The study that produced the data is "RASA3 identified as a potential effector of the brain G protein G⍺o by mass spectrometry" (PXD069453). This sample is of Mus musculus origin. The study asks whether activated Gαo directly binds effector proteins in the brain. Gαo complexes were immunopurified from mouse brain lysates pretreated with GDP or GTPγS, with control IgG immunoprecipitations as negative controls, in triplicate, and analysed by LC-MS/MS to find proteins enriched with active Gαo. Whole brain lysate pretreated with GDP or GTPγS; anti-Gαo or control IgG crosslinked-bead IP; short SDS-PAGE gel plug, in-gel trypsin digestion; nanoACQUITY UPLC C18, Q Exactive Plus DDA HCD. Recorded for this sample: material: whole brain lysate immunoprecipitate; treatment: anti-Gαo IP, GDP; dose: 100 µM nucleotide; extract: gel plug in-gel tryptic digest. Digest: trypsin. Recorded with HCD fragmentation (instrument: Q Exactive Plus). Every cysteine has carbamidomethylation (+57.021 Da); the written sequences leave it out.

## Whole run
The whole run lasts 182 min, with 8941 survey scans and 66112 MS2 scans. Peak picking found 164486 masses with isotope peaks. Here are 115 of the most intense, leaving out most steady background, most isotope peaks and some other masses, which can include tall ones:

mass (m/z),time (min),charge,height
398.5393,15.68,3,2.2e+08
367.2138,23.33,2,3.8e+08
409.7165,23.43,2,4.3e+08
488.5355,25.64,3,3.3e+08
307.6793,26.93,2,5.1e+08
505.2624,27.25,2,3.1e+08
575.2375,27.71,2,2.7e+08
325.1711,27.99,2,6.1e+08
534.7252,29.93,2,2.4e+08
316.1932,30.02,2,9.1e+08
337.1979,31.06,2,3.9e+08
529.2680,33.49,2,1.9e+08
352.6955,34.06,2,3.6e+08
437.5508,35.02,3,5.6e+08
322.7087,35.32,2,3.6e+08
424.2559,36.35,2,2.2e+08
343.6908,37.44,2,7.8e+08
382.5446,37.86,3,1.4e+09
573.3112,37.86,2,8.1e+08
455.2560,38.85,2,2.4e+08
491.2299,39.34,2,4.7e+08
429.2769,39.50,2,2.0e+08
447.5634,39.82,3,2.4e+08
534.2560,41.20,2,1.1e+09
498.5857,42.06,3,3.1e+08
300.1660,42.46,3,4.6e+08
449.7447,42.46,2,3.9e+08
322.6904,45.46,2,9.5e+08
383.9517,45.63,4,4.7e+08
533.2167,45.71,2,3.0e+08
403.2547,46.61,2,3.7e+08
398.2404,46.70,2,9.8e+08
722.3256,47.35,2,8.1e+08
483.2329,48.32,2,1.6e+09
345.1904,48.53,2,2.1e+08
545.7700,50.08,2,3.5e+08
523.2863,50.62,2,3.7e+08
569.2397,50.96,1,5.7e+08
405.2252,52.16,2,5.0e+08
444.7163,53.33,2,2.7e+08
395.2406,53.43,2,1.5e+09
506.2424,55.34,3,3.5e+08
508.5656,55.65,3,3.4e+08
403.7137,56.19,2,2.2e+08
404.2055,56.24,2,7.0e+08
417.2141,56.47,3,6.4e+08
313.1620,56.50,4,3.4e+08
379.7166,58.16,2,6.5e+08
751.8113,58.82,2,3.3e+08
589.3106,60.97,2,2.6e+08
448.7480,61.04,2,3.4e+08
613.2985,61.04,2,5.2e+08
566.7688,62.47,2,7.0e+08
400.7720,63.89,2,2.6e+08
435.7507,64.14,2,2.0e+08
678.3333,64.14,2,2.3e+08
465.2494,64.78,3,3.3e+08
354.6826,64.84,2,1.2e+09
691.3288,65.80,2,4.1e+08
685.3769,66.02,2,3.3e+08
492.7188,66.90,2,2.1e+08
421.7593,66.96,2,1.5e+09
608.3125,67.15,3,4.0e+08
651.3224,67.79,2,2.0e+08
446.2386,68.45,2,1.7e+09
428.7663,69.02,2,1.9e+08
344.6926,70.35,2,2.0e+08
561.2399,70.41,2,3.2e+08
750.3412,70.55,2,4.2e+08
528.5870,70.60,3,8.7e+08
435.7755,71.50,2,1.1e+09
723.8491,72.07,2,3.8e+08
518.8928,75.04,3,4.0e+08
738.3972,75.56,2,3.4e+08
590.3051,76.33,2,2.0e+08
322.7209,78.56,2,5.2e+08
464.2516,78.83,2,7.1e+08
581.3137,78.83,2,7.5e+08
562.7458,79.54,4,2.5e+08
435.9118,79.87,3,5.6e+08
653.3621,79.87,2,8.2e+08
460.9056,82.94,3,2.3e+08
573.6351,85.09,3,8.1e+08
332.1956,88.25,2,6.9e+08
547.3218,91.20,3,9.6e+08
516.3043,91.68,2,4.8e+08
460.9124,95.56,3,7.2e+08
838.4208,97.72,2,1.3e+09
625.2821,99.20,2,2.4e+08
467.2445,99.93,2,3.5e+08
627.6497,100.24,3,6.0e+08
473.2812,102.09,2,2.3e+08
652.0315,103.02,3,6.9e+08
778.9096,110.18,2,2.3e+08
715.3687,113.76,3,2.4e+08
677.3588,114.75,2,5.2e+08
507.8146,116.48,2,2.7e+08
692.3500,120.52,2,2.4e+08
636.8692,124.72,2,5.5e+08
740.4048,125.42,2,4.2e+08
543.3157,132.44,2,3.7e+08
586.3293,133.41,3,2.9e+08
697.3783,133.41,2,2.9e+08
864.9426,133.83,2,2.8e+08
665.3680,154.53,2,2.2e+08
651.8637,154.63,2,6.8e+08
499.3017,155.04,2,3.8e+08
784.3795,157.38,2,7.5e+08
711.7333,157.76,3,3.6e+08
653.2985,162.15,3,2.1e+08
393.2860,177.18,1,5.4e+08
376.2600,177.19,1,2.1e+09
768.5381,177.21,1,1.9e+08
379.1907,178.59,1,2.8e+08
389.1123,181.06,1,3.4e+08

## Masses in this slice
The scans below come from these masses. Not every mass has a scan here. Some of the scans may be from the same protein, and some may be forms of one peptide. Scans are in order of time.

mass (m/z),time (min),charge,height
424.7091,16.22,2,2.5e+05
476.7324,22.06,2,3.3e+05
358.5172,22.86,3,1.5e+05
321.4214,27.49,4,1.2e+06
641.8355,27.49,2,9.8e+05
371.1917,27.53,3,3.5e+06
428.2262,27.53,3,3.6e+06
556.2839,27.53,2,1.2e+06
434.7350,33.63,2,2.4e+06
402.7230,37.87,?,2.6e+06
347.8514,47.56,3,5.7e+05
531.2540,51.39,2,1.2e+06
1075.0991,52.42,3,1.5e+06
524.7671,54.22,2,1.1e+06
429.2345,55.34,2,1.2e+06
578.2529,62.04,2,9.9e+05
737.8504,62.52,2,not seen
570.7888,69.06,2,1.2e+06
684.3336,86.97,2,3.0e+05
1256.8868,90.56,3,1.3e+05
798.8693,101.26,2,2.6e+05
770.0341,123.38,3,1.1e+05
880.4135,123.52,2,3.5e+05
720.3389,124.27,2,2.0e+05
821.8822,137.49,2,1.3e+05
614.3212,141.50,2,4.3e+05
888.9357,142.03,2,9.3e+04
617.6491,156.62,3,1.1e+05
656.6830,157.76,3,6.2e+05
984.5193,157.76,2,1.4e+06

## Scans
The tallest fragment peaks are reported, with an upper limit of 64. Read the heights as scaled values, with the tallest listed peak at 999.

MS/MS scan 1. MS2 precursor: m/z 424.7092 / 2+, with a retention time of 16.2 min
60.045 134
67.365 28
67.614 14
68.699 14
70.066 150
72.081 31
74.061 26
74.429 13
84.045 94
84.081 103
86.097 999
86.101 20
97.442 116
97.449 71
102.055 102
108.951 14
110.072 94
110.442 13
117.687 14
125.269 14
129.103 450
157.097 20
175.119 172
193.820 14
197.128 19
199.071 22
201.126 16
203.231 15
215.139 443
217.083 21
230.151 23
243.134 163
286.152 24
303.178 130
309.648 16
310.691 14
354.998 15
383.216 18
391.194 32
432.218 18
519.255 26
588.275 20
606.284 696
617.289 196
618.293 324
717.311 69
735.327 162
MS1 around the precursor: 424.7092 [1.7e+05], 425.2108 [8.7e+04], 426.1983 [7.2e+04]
Interpretation: LESSEQR, probability 99%
Interpreted peaks: S immonium = 60.045; E-H2O immonium = 84.045; L/I immonium = 86.097; E immonium = 102.055; y(1)+ = 175.119; int(ES-H2O) = 199.071; a(2)+ = 215.139; int(ES) = 217.083; b(2)+ = 243.134; y(2)-NH3+ = 286.152; y(2)+ = 303.178; y(3)+ = 432.218; y(4)+ = 519.255; y(5)-H2O+ = 588.275; y(5)+ = 606.284; y(6)-H2O+ = 717.311; y(6)+ = 735.327

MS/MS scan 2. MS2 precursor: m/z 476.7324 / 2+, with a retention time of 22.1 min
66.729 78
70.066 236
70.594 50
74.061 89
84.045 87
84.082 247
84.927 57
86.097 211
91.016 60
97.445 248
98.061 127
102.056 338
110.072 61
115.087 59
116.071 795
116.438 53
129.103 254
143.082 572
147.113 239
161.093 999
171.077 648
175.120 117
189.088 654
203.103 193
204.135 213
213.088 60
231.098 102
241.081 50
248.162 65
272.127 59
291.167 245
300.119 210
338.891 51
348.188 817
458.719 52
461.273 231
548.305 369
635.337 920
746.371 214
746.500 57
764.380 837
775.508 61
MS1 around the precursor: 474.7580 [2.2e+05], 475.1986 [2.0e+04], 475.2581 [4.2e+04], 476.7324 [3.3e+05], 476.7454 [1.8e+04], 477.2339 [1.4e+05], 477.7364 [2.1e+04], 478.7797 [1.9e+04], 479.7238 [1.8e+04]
Interpretation: STESSIGSGK, probability 99%
Interpreted peaks: T immonium = 74.061; E-H2O immonium = 84.045; K-NH3 immonium = 84.082; L/I immonium = 86.097; E immonium = 102.056; y(1)-H2O+ = 129.103; y(1)+ = 147.113; a(2)+ = 161.093; b(2)-H2O+ = 171.077; b(2)+ = 189.088; int(TE-CO) = 203.103; y(2)+ = 204.135; int(TE-H2O) = 213.088; int(TE) = 231.098; y(3)+ = 291.167; b(3)-H2O+ = 300.119; y(4)+ = 348.188; y(5)+ = 461.273; y(6)+ = 548.305; y(7)+ = 635.337; y(8)-H2O+ = 746.371; y(8)+ = 764.380

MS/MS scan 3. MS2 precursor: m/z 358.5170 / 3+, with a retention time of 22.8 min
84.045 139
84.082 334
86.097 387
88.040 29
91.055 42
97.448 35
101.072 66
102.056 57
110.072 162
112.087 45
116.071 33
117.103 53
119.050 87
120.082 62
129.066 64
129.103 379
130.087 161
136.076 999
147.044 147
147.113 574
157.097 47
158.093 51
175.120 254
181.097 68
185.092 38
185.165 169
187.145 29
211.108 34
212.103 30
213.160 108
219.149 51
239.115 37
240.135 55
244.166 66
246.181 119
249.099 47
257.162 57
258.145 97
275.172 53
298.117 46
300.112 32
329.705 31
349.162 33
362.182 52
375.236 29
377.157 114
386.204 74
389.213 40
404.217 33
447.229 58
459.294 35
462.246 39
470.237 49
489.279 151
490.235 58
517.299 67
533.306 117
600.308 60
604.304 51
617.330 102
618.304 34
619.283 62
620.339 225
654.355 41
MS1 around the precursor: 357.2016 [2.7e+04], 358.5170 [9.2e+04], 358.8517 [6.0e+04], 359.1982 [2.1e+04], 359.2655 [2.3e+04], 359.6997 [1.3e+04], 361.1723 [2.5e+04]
Interpretation: YQQHLEQK, probability 99%
Interpreted peaks: E-H2O immonium = 84.045; K-NH3 immonium = 84.082; L/I immonium = 86.097; Q immonium = 101.072; E immonium = 102.056; H immonium = 110.072; y(1)-H2O+ = 129.103; y(1)-NH3+ = 130.087; Y immonium = 136.076; y(1)+ = 147.113; y(2)-H2O+ = 257.162; y(2)-NH3+ = 258.145; y(2)+ = 275.172; y(3)-H2O+ = 386.204; y(3)+ = 404.217; y(7)-NH3++ = 447.229; y(4)+ = 517.299; y(5)+ = 654.355

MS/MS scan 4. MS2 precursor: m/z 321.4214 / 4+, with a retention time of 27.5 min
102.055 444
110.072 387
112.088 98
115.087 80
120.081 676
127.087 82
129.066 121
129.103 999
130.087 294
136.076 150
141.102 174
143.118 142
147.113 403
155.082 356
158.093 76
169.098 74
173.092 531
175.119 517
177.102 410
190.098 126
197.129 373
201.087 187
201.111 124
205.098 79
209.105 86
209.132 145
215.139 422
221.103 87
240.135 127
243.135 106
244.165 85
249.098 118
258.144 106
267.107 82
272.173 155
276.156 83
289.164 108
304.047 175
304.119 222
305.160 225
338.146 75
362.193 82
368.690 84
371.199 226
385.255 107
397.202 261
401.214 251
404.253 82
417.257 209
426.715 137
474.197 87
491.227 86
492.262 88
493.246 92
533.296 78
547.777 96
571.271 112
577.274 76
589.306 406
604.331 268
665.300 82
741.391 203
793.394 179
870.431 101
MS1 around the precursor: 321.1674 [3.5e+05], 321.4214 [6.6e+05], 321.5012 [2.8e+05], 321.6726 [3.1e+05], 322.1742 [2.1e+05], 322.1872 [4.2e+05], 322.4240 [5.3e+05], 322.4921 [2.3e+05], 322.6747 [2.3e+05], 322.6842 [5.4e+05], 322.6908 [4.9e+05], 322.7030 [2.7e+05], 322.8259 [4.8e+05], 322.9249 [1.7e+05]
Interpretation: VAEIEHAEKEK, probability 99%
Interpreted peaks: E immonium = 102.055; H immonium = 110.072; y(1)-H2O+ = 129.103; y(1)-NH3+ = 130.087; a(2)+ = 143.118; y(1)+ = 147.113; y(2)-H2O+ = 258.144; y(2)+ = 276.156; int(EHA) = 338.146; y(6)-H2O++ = 362.193; y(6)++ = 371.199; y(3)+ = 404.253; y(7)-H2O++ = 426.715; y(8)++ = 492.262; y(4)+ = 533.296; y(9)-H2O++ = 547.777; y(5)+ = 604.331; y(6)+ = 741.391; y(7)+ = 870.431

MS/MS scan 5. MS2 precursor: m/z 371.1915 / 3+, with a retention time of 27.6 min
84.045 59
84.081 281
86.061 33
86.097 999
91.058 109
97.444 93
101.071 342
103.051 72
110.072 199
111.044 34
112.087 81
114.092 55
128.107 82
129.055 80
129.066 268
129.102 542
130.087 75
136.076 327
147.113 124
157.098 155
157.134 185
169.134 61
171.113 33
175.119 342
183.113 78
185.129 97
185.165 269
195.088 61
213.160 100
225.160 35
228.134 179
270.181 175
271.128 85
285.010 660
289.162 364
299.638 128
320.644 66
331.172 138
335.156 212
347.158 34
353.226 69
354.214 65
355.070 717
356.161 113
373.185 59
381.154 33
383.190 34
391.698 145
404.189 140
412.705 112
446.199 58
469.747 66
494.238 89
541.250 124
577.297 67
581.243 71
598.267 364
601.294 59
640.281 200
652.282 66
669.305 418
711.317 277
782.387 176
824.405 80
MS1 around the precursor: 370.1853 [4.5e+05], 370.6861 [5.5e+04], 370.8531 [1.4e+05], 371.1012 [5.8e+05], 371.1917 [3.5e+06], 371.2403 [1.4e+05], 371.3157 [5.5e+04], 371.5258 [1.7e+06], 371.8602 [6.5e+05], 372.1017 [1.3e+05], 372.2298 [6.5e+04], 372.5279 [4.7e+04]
Interpretation: LLWTGHDNR, probability 99%
Interpreted peaks: L/I immonium = 86.097; H immonium = 110.072; R-NH3 immonium = 112.087; y(1)+ = 175.119; y(4)++ = 271.128; y(2)+ = 289.162; y(5)++ = 299.638; y(3)+ = 404.189; y(4)+ = 541.250; y(5)-NH3+ = 581.243; y(5)+ = 598.267

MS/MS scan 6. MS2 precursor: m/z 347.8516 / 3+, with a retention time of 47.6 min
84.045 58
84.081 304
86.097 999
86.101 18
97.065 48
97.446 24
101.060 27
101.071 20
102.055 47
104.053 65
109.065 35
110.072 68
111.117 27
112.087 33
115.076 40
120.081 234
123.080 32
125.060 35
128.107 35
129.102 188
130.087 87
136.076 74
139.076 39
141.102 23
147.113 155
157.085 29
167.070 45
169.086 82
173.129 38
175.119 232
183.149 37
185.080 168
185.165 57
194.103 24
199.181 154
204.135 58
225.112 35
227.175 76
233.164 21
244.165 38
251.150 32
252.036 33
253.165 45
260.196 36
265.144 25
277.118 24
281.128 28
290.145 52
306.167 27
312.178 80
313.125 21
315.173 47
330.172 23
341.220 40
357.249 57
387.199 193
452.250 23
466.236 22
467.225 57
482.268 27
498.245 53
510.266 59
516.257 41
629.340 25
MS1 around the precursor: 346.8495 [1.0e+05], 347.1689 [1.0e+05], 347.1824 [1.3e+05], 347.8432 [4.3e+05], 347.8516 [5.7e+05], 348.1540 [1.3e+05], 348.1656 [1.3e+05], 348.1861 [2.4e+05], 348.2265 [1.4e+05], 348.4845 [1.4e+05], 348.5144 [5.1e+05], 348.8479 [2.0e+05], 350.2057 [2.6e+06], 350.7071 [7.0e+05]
Interpretation: IHSEMSPLK, probability 99%
Interpreted peaks: E-H2O immonium = 84.045; K-NH3 immonium = 84.081; L/I immonium = 86.097; E immonium = 102.055; M immonium = 104.053; H immonium = 110.072; y(1)-H2O+ = 129.102; y(1)-NH3+ = 130.087; y(1)+ = 147.113; b(4)-H2O++ = 225.112; b(2)+ = 251.150; y(2)+ = 260.196; y(3)+ = 357.249; y(7)-H2O++ = 387.199; b(4)+ = 467.225

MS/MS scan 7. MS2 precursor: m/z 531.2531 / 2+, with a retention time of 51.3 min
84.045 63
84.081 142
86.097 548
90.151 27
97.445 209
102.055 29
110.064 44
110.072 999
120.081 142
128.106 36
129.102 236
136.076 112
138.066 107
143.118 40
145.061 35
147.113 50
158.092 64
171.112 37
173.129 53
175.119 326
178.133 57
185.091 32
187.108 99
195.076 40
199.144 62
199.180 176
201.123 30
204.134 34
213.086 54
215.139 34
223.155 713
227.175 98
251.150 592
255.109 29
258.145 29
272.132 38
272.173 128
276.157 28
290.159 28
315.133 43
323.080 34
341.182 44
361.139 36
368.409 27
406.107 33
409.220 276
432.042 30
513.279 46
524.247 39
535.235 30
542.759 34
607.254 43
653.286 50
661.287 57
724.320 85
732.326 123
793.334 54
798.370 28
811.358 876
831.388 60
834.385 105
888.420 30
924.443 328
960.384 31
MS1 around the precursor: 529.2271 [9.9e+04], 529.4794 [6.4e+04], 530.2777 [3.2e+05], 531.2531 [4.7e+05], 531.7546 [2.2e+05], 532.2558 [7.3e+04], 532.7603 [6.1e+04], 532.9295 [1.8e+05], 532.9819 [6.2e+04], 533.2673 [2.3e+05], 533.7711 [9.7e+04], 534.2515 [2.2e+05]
Interpretation: HLSAEDFSR, probability 99%
Interpreted peaks: E-H2O immonium = 84.045; L/I immonium = 86.097; E immonium = 102.055; H immonium = 110.072; F immonium = 120.081; y(1)-NH3+ = 158.092; int(LS-CO) = 173.129; y(1)+ = 175.119; int(LS) = 201.123; a(2)+ = 223.155; b(2)+ = 251.150; b(4)+ = 409.220; y(4)+ = 524.247; b(6)+ = 653.286; y(6)+ = 724.320; y(7)+ = 811.358; y(8)+ = 924.443

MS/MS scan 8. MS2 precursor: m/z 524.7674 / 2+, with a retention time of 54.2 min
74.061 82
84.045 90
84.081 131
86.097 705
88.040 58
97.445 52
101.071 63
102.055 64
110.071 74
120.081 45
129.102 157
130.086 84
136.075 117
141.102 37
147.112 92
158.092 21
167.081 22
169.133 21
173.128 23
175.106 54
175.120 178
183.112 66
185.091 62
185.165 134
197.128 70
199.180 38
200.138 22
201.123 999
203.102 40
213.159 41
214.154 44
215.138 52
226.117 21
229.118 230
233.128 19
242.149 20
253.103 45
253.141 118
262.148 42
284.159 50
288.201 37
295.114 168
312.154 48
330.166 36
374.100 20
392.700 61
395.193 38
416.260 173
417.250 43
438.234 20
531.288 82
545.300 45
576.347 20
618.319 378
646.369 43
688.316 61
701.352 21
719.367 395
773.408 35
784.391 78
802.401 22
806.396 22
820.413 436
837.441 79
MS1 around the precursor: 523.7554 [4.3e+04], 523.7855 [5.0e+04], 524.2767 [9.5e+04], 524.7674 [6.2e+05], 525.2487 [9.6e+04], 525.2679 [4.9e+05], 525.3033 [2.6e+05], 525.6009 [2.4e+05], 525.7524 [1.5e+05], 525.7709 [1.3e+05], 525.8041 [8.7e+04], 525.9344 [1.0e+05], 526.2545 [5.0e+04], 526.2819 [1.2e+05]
Interpretation: DLTTSDQLR, probability 99%
Interpreted peaks: T immonium = 74.061; Q-NH3 immonium = 84.045; L/I immonium = 86.097; a(1)+ = 88.040; Q immonium = 101.071; y(1)-NH3+ = 158.092; int(TT-CO) = 175.106; y(1)+ = 175.120; int(TT-H2O) = 185.091; int(LT-H2O) = 197.128; a(2)+ = 201.123; int(TT) = 203.102; int(QL-CO) = 214.154; int(LT) = 215.138; b(2)+ = 229.118; int(QL) = 242.149; y(2)+ = 288.201; b(3)-H2O+ = 312.154; b(3)+ = 330.166; y(3)+ = 416.260; y(4)+ = 531.288; y(5)+ = 618.319; y(6)-H2O+ = 701.352; y(6)+ = 719.367; y(7)-H2O+ = 802.401; y(7)+ = 820.413

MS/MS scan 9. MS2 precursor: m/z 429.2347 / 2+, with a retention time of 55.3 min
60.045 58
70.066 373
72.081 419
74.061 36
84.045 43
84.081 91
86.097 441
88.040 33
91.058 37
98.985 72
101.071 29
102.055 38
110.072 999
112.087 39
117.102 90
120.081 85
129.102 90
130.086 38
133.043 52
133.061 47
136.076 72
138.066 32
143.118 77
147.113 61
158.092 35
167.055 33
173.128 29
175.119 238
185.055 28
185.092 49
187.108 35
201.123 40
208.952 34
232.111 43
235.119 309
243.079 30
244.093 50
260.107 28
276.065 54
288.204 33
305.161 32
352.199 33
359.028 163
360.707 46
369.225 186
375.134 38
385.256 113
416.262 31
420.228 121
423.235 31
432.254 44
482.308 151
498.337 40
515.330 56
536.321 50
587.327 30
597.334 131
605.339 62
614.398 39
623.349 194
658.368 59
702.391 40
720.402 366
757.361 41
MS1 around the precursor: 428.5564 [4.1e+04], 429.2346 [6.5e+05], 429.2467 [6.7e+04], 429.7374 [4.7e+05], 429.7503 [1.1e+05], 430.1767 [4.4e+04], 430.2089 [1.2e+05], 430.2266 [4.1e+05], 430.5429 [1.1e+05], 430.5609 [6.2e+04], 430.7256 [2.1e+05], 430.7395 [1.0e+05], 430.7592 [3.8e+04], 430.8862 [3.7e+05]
Interpretation: HPSLTFR, probability 99%
Interpreted peaks: S immonium = 60.045; P immonium = 70.066; T immonium = 74.061; L/I immonium = 86.097; H immonium = 110.072; R-NH3 immonium = 112.087; F immonium = 120.081; y(1)-NH3+ = 158.092; int(SL-CO) = 173.128; y(1)+ = 175.119; int(PS) = 185.092; int(SL) = 201.123; b(2)+ = 235.119; y(2)-NH3+ = 305.161; y(6)++ = 360.707; prec-H2O++ = 420.228; y(3)+ = 423.235; y(4)+ = 536.321; y(5)-H2O+ = 605.339; y(5)+ = 623.349; y(6)-H2O+ = 702.391; y(6)+ = 720.402

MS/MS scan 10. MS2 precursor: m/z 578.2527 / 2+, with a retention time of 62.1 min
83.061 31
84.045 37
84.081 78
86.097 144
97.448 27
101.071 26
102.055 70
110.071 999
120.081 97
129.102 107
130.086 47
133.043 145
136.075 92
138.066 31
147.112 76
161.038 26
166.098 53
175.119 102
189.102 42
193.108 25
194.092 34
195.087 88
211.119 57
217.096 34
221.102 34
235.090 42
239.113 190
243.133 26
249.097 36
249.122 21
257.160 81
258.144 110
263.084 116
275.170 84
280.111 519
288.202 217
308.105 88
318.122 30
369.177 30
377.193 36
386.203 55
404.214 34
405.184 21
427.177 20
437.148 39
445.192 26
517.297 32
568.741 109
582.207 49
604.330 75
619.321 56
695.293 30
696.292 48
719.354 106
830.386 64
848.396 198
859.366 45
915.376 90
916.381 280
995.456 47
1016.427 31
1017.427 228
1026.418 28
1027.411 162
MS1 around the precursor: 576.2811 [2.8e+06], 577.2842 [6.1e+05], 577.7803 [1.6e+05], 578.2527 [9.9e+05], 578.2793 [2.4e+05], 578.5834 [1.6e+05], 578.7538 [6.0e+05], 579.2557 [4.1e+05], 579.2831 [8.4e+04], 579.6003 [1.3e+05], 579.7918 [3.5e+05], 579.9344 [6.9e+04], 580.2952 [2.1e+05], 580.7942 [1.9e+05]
Interpretation: CFEDSLEQK, probability 99%
Interpreted peaks: E-H2O immonium = 84.045; K-NH3 immonium = 84.081; L/I immonium = 86.097; Q immonium = 101.071; E immonium = 102.055; F immonium = 120.081; y(1)-H2O+ = 129.102; y(1)-NH3+ = 130.086; a(1)+ = 133.043; y(1)+ = 147.112; y(2)-H2O+ = 257.160; y(2)-NH3+ = 258.144; y(2)+ = 275.170; a(2)+ = 280.111; b(2)+ = 308.105; y(3)-H2O+ = 386.203; y(3)+ = 404.214; b(3)+ = 437.148; int(EDSL) = 445.192; y(4)+ = 517.297; y(5)+ = 604.330; y(6)+ = 719.354; y(7)-H2O+ = 830.386; y(7)+ = 848.396; y(8)+ = 995.456

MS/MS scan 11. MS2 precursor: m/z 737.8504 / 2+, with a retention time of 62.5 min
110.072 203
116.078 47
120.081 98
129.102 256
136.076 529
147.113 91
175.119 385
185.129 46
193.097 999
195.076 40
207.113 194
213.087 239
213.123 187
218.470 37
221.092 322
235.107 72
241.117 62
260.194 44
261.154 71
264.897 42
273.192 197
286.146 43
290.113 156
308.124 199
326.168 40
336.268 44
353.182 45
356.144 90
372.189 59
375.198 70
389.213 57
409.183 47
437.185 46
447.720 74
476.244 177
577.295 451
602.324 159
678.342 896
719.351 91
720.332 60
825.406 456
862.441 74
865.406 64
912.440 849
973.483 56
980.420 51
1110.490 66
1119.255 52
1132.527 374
Interpretation: no confident match

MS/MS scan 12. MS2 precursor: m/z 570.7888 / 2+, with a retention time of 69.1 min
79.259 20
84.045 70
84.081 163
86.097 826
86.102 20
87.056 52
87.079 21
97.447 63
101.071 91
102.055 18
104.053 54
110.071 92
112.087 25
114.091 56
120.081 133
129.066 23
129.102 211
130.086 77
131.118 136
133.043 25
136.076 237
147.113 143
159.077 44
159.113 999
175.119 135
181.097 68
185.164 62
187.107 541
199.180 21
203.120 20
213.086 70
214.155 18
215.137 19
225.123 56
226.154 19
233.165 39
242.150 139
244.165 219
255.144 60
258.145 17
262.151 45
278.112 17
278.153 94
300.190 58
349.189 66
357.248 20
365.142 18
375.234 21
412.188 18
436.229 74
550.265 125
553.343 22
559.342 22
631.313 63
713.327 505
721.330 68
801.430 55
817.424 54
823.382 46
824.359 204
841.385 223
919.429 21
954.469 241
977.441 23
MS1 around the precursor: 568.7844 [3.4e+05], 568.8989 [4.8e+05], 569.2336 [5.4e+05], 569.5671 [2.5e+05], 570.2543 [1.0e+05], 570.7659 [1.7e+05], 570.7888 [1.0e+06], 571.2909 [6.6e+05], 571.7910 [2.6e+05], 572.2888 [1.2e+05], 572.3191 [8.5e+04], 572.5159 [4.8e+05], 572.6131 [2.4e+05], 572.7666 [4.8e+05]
Interpretation: SVLQYNSAMK, probability 99%
Interpreted peaks: Q-NH3 immonium = 84.045; K-NH3 immonium = 84.081; L/I immonium = 86.097; N immonium = 87.056; Q immonium = 101.071; M immonium = 104.053; y(1)-H2O+ = 129.102; y(1)-NH3+ = 130.086; Y immonium = 136.076; y(1)+ = 147.113; int(SA) = 159.077; a(2)+ = 159.113; b(2)+ = 187.107; int(LQ-CO) = 214.155; int(LQ) = 242.150; int(YN) = 278.112; y(2)+ = 278.153; b(3)+ = 300.190; y(3)+ = 349.189; int(YNS) = 365.142; y(7)-H2O++ = 412.188; y(5)+ = 550.265; y(6)+ = 713.327; y(7)-H2O+ = 823.382; y(7)-NH3+ = 824.359; y(7)+ = 841.385; y(8)+ = 954.469; b(9)-NH3+ = 977.441

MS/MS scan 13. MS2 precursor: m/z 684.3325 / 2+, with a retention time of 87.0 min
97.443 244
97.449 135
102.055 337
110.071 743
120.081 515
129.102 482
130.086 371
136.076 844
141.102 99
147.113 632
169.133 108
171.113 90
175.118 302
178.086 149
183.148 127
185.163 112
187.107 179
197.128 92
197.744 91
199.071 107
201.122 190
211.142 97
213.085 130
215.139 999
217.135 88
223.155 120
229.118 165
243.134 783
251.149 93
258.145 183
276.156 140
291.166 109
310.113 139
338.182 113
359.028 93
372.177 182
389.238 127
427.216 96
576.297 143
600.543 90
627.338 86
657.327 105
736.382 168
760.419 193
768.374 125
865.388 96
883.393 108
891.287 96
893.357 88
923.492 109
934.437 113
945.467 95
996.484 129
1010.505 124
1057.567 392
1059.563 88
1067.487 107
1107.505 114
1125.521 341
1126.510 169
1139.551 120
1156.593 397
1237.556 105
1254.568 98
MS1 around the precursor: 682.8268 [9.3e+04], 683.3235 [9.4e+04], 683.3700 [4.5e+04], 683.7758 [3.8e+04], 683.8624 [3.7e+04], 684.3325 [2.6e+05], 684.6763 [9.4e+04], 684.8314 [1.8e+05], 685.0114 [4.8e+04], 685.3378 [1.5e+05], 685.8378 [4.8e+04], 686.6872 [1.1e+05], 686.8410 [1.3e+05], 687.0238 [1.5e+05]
Interpretation: LEELDESYIEK, probability 99%
Interpreted peaks: E immonium = 102.055; y(1)-H2O+ = 129.102; y(1)-NH3+ = 130.086; Y immonium = 136.076; y(1)+ = 147.113; int(LD-CO) = 201.122; a(2)+ = 215.139; int(LD) = 229.118; b(2)+ = 243.134; y(2)-H2O+ = 258.145; y(2)+ = 276.156; b(3)+ = 372.177; y(3)+ = 389.238; y(6)+ = 768.374; y(7)-H2O+ = 865.388; y(7)+ = 883.393; y(8)+ = 996.484; y(9)-H2O+ = 1107.505; y(9)+ = 1125.521; y(10)-NH3+ = 1237.556; y(10)+ = 1254.568

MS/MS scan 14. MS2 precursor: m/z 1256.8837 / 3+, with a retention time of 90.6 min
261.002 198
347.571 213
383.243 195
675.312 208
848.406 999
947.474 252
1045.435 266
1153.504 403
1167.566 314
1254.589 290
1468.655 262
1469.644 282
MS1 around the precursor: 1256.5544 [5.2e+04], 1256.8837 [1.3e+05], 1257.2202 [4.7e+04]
Interpretation: LSDPAVCGDRQPGDPSNTSAEDGADSGYVAADDTLSR selected as M+2, probability 50%; alternatively LSDPAVCGDRQPGDPSN[Deamidated]TSAEDGADSGYVAADDTLSR selected as M+1, probability 5%
The extra dalton could be deamidation or an isotope peak.
Interpreted peaks, assuming the first: y(8)+ = 848.406; y(9)+ = 947.474; y(11)+ = 1167.566; y(12)+ = 1254.589

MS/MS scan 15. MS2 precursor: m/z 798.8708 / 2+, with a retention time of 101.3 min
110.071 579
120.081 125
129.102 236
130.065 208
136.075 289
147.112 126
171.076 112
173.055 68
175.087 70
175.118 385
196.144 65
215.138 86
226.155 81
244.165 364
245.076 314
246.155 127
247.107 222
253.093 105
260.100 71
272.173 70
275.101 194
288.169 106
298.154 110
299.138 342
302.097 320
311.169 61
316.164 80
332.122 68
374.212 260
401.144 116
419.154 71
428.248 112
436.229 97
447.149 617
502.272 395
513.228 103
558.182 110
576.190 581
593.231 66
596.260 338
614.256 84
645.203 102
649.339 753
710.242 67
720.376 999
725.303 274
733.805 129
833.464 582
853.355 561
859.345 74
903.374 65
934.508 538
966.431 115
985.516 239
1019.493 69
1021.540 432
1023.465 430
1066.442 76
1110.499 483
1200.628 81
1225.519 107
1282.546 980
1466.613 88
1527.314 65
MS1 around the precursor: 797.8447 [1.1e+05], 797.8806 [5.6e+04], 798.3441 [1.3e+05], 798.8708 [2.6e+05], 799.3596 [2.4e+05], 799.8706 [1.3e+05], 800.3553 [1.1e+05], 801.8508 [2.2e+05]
Interpretation: [Gln->pyro-Glu]-QYGDESTLAFQQAR, probability 99%
Interpreted peaks: F immonium = 120.081; Y immonium = 136.075; int(GD) = 173.055; y(1)+ = 175.118; int(TL) = 215.138; int(DE) = 245.076; y(2)+ = 246.155; a(2)+ = 247.107; b(2)+ = 275.101; int(GDE) = 302.097; b(3)+ = 332.122; y(3)+ = 374.212; a(4)+ = 419.154; b(4)+ = 447.149; y(4)+ = 502.272; b(5)-H2O+ = 558.182; b(5)+ = 576.190; y(5)+ = 649.339; y(6)+ = 720.376; y(7)+ = 833.464; b(8)-H2O+ = 859.345; y(8)+ = 934.508; y(9)+ = 1021.540

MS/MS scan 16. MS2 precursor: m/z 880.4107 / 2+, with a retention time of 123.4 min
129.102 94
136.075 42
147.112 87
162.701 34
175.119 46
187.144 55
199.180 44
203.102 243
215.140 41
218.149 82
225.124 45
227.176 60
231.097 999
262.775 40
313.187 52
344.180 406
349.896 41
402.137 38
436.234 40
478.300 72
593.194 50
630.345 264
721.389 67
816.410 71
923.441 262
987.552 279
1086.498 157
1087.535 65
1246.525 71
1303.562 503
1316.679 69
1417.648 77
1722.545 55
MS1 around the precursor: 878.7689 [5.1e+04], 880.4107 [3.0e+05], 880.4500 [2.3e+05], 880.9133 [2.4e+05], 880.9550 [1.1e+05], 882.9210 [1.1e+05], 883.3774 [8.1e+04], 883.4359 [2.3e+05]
Interpretation: TELLGCYSDQDFLAK, probability 99%
Interpreted peaks: y(1)-H2O+ = 129.102; Y immonium = 136.075; y(1)+ = 147.112; int(LL-CO) = 199.180; a(2)+ = 203.102; y(2)+ = 218.149; int(LL) = 227.176; b(2)+ = 231.097; b(3)+ = 344.180; y(4)+ = 478.300; y(6)+ = 721.389; y(8)+ = 923.441; y(9)+ = 1086.498; y(10)+ = 1246.525; y(11)+ = 1303.562

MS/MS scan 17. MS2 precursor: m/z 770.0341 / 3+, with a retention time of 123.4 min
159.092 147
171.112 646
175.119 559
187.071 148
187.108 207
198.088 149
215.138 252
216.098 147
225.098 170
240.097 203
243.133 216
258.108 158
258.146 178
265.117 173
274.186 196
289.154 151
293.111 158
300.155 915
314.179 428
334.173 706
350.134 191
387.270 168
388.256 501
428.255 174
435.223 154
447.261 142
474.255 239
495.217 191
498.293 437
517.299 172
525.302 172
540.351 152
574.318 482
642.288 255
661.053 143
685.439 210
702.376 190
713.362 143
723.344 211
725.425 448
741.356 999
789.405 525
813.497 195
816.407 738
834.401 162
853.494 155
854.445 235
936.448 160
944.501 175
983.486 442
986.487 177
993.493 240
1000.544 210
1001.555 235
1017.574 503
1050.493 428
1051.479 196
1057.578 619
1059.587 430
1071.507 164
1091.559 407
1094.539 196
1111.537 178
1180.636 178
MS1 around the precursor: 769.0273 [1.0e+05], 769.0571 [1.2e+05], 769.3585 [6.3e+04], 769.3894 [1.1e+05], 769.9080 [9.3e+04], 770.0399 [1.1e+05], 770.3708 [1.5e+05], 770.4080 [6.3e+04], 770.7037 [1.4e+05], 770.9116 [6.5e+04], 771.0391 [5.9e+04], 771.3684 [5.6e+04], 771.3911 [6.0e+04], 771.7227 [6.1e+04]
Interpretation: EIHDFVLEQFNM[Oxidation]SQGELQK, probability 99%
Interpreted peaks: a(2)+ = 215.138; b(2)+ = 243.133; y(2)-NH3+ = 258.146; int(GEL) = 300.155; y(3)+ = 388.256; b(4)+ = 495.217; y(4)+ = 517.299; y(5)+ = 574.318; b(5)+ = 642.288; y(6)+ = 702.376; a(6)+ = 713.362; b(6)-H2O+ = 723.344; b(6)+ = 741.356; y(7)+ = 789.405; b(7)+ = 854.445; y(8)+ = 936.448; b(8)+ = 983.486; y(9)-CH4SO+ = 986.487; y(9)+ = 1050.493; b(9)+ = 1111.537

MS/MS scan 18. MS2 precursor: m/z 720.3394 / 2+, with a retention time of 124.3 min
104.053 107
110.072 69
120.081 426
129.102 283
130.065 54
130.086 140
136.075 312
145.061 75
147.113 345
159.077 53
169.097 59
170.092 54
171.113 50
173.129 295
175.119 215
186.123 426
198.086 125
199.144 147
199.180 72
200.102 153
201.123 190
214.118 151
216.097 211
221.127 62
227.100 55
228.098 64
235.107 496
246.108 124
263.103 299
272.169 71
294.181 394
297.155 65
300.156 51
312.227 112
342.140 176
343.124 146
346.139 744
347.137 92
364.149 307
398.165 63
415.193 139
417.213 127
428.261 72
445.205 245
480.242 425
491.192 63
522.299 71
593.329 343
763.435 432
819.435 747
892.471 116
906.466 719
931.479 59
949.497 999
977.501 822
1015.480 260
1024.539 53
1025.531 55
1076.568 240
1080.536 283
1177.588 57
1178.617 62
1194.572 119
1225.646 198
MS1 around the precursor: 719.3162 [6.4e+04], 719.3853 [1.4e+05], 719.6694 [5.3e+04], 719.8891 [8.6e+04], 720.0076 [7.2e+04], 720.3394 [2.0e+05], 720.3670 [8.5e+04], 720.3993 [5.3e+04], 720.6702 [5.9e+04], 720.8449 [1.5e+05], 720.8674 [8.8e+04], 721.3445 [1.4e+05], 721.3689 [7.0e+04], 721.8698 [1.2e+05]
Interpretation: SGTNMGEGLLGEFK, probability 90%
Interpreted peaks: M immonium = 104.053; F immonium = 120.081; y(1)-H2O+ = 129.102; y(1)-NH3+ = 130.086; b(2)+ = 145.061; y(1)+ = 147.113; b(3)-H2O+ = 228.098; b(3)+ = 246.108; y(2)+ = 294.181; int(EGL) = 300.156; b(4)-H2O+ = 342.140; b(4)-NH3+ = 343.124; int(TNM) = 347.137; y(4)+ = 480.242; b(5)+ = 491.192; y(5)+ = 593.329; y(7)+ = 763.435; y(8)+ = 892.471; y(9)-H2O+ = 931.479; y(9)+ = 949.497; y(10)+ = 1080.536; y(11)+ = 1194.572

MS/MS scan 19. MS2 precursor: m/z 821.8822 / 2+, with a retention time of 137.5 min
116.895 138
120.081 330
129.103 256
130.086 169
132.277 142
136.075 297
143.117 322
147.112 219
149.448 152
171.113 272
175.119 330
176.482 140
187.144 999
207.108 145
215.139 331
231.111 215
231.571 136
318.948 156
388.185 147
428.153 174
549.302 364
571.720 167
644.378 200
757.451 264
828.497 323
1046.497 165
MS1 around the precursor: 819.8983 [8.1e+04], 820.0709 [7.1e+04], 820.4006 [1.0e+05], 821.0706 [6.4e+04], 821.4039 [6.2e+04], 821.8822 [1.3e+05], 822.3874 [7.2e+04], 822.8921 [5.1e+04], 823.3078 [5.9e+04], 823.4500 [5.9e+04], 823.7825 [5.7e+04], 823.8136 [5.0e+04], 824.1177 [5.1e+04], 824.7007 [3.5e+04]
Interpretation: unknown

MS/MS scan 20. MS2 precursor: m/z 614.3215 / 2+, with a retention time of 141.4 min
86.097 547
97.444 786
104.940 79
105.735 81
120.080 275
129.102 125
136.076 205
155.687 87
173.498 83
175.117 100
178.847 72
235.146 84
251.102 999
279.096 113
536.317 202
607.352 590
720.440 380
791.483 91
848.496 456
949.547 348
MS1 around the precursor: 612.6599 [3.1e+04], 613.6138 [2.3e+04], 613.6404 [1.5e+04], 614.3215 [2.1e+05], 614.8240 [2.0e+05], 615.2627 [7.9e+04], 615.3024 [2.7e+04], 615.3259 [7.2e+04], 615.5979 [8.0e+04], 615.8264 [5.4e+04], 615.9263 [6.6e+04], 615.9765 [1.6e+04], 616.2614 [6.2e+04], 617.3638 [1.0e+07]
Interpretation: DYTGALALFTR, probability 99%
Interpreted peaks: L/I immonium = 86.097; F immonium = 120.080; Y immonium = 136.076; y(1)+ = 175.117; a(2)+ = 251.102; b(2)+ = 279.096; y(4)+ = 536.317; y(5)+ = 607.352; y(6)+ = 720.440; y(7)+ = 791.483; y(8)+ = 848.496; y(9)+ = 949.547

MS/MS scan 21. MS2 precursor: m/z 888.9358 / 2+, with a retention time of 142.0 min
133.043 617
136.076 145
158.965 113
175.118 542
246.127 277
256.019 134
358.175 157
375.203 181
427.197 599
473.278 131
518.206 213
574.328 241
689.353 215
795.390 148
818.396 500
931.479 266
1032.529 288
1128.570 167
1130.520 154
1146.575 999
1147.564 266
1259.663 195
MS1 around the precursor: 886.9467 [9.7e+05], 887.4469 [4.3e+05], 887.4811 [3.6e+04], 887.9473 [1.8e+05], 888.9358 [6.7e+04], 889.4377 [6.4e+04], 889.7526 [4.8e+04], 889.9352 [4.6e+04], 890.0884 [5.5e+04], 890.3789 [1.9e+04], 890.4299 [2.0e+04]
Interpretation: [Gln->pyro-Glu]-QFVCINTLEDTQAVR, probability 99%
Interpreted peaks: C(cam) immonium = 133.043; y(1)+ = 175.118; b(3)+ = 358.175; y(4)+ = 473.278; b(4)+ = 518.206; y(5)+ = 574.328; y(6)+ = 689.353; y(7)+ = 818.396; y(8)+ = 931.479; y(9)+ = 1032.529; y(10)-H2O+ = 1128.570; y(10)+ = 1146.575; y(11)+ = 1259.663

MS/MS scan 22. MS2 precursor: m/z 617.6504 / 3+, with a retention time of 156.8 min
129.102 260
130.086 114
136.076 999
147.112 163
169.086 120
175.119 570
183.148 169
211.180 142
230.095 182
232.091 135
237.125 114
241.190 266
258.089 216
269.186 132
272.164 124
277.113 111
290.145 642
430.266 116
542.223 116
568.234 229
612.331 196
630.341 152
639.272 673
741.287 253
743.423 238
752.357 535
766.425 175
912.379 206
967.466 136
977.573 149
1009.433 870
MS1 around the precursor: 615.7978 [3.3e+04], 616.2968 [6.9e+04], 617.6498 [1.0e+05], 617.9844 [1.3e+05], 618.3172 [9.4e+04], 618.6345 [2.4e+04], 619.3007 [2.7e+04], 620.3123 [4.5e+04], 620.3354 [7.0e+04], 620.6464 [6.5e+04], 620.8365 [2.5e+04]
Interpretation: SSGILTAVLPCLAYDDR, probability 99%
Interpreted peaks: Y immonium = 136.076; y(1)+ = 175.119; int(PC-CO) = 230.095; b(3)+ = 232.091; int(PC) = 258.089; y(2)+ = 290.145; y(4)+ = 568.234; b(7)-H2O+ = 612.331; b(7)+ = 630.341; y(5)+ = 639.272; y(6)+ = 752.357; y(7)+ = 912.379; y(8)+ = 1009.433

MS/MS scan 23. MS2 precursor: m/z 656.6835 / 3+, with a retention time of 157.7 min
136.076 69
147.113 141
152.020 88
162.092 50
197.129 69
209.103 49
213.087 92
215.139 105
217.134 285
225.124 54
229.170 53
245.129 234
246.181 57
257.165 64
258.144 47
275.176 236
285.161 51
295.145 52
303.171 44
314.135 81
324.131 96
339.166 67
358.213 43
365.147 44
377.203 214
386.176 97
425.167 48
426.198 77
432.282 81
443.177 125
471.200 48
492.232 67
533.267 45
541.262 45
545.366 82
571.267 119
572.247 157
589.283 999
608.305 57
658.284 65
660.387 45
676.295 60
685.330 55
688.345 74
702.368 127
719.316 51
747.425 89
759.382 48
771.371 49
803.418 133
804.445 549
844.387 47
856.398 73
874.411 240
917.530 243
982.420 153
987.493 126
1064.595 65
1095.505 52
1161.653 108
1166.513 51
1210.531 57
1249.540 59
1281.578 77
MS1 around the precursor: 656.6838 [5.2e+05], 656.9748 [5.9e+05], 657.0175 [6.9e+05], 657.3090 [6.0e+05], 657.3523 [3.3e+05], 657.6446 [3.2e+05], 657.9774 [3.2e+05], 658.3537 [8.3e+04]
Interpretation: ELNSYSIPFLGSDISVVK, probability 99%
Interpreted peaks: Y immonium = 136.076; y(1)+ = 147.113; a(2)+ = 215.139; b(2)-H2O+ = 225.124; y(2)+ = 246.181; int(LGS) = 258.144; b(3)-H2O+ = 339.166; int(IPF) = 358.213; int(NSY) = 365.147; b(4)-H2O+ = 426.198; y(4)+ = 432.282; y(5)+ = 545.366; y(6)+ = 660.387; b(6)-H2O+ = 676.295; y(7)+ = 747.425; y(8)+ = 804.445; y(9)+ = 917.530; y(10)+ = 1064.595; y(11)+ = 1161.653

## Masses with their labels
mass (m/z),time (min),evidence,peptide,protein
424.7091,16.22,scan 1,LESSEQR,Phactr1
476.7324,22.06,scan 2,STESSIGSGK,Adgrl3
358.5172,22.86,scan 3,YQQHLEQK,Wdr47
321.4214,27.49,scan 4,VAEIEHAEKEK,Cct2
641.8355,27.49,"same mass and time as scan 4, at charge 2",VAEIEHAEKEK,Cct2
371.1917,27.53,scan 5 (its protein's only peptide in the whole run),LLWTGHDNR,Prkx (rests on one peptide)
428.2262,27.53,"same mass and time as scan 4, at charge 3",VAEIEHAEKEK,Cct2
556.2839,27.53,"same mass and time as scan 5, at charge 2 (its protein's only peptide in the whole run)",LLWTGHDNR,Prkx (rests on one peptide)
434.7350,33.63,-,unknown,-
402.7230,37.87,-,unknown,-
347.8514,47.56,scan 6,IHSEMSPLK,Pi4ka
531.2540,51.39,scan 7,HLSAEDFSR,Dmtn
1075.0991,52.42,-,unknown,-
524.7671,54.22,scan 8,DLTTSDQLR,Adgrl3
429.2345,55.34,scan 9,HPSLTFR,Fbxo21
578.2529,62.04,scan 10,CFEDSLEQK,Rtn4
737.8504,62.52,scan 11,unknown,-
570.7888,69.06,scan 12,SVLQYNSAMK,Pi4ka
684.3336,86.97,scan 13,LEELDESYIEK,Xpo6
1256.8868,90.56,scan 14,LSDPAVCGDRQPGDPSNTSAEDGADSGYVAADDTLSR selected as M+2 (uncertain),"Snph, if the peptide is right"
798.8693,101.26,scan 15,[Gln->pyro-Glu]-QYGDESTLAFQQAR,Pi4ka
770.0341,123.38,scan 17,EIHDFVLEQFNM[Oxidation]SQGELQK,Pi4ka
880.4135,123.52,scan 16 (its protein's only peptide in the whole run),TELLGCYSDQDFLAK,Miga2 (rests on one peptide)
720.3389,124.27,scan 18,SGTNMGEGLLGEFK,Dgke
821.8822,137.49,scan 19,unknown,-
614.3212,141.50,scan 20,DYTGALALFTR,F8a1
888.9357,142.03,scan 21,[Gln->pyro-Glu]-QFVCINTLEDTQAVR,Wdr47
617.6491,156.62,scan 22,SSGILTAVLPCLAYDDR,Vac14
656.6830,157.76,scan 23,ELNSYSIPFLGSDISVVK,Sccpdh
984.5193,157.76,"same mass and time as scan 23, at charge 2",ELNSYSIPFLGSDISVVK,Sccpdh

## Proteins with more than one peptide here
- Scans 2 and 8: 2 peptides of Adhesion G protein-coupled receptor L3 (Adgrl3, Q80TS3). These scans cover residues 724-732 and 1215-1224 of its 1537 residues.
- Scans 3 and 21: 2 peptides of WD repeat-containing protein 47 (Wdr47, Q8CGF6). These scans cover residues 437-444 and 597-611 of its 920 residues.
- Scans 6, 12, 15 and 17: 4 peptides of Phosphatidylinositol 4-kinase alpha (Pi4ka, E9Q3L2). These scans cover residues 401-419, 427-435, 846-855 and 1926-1939 of its 2105 residues.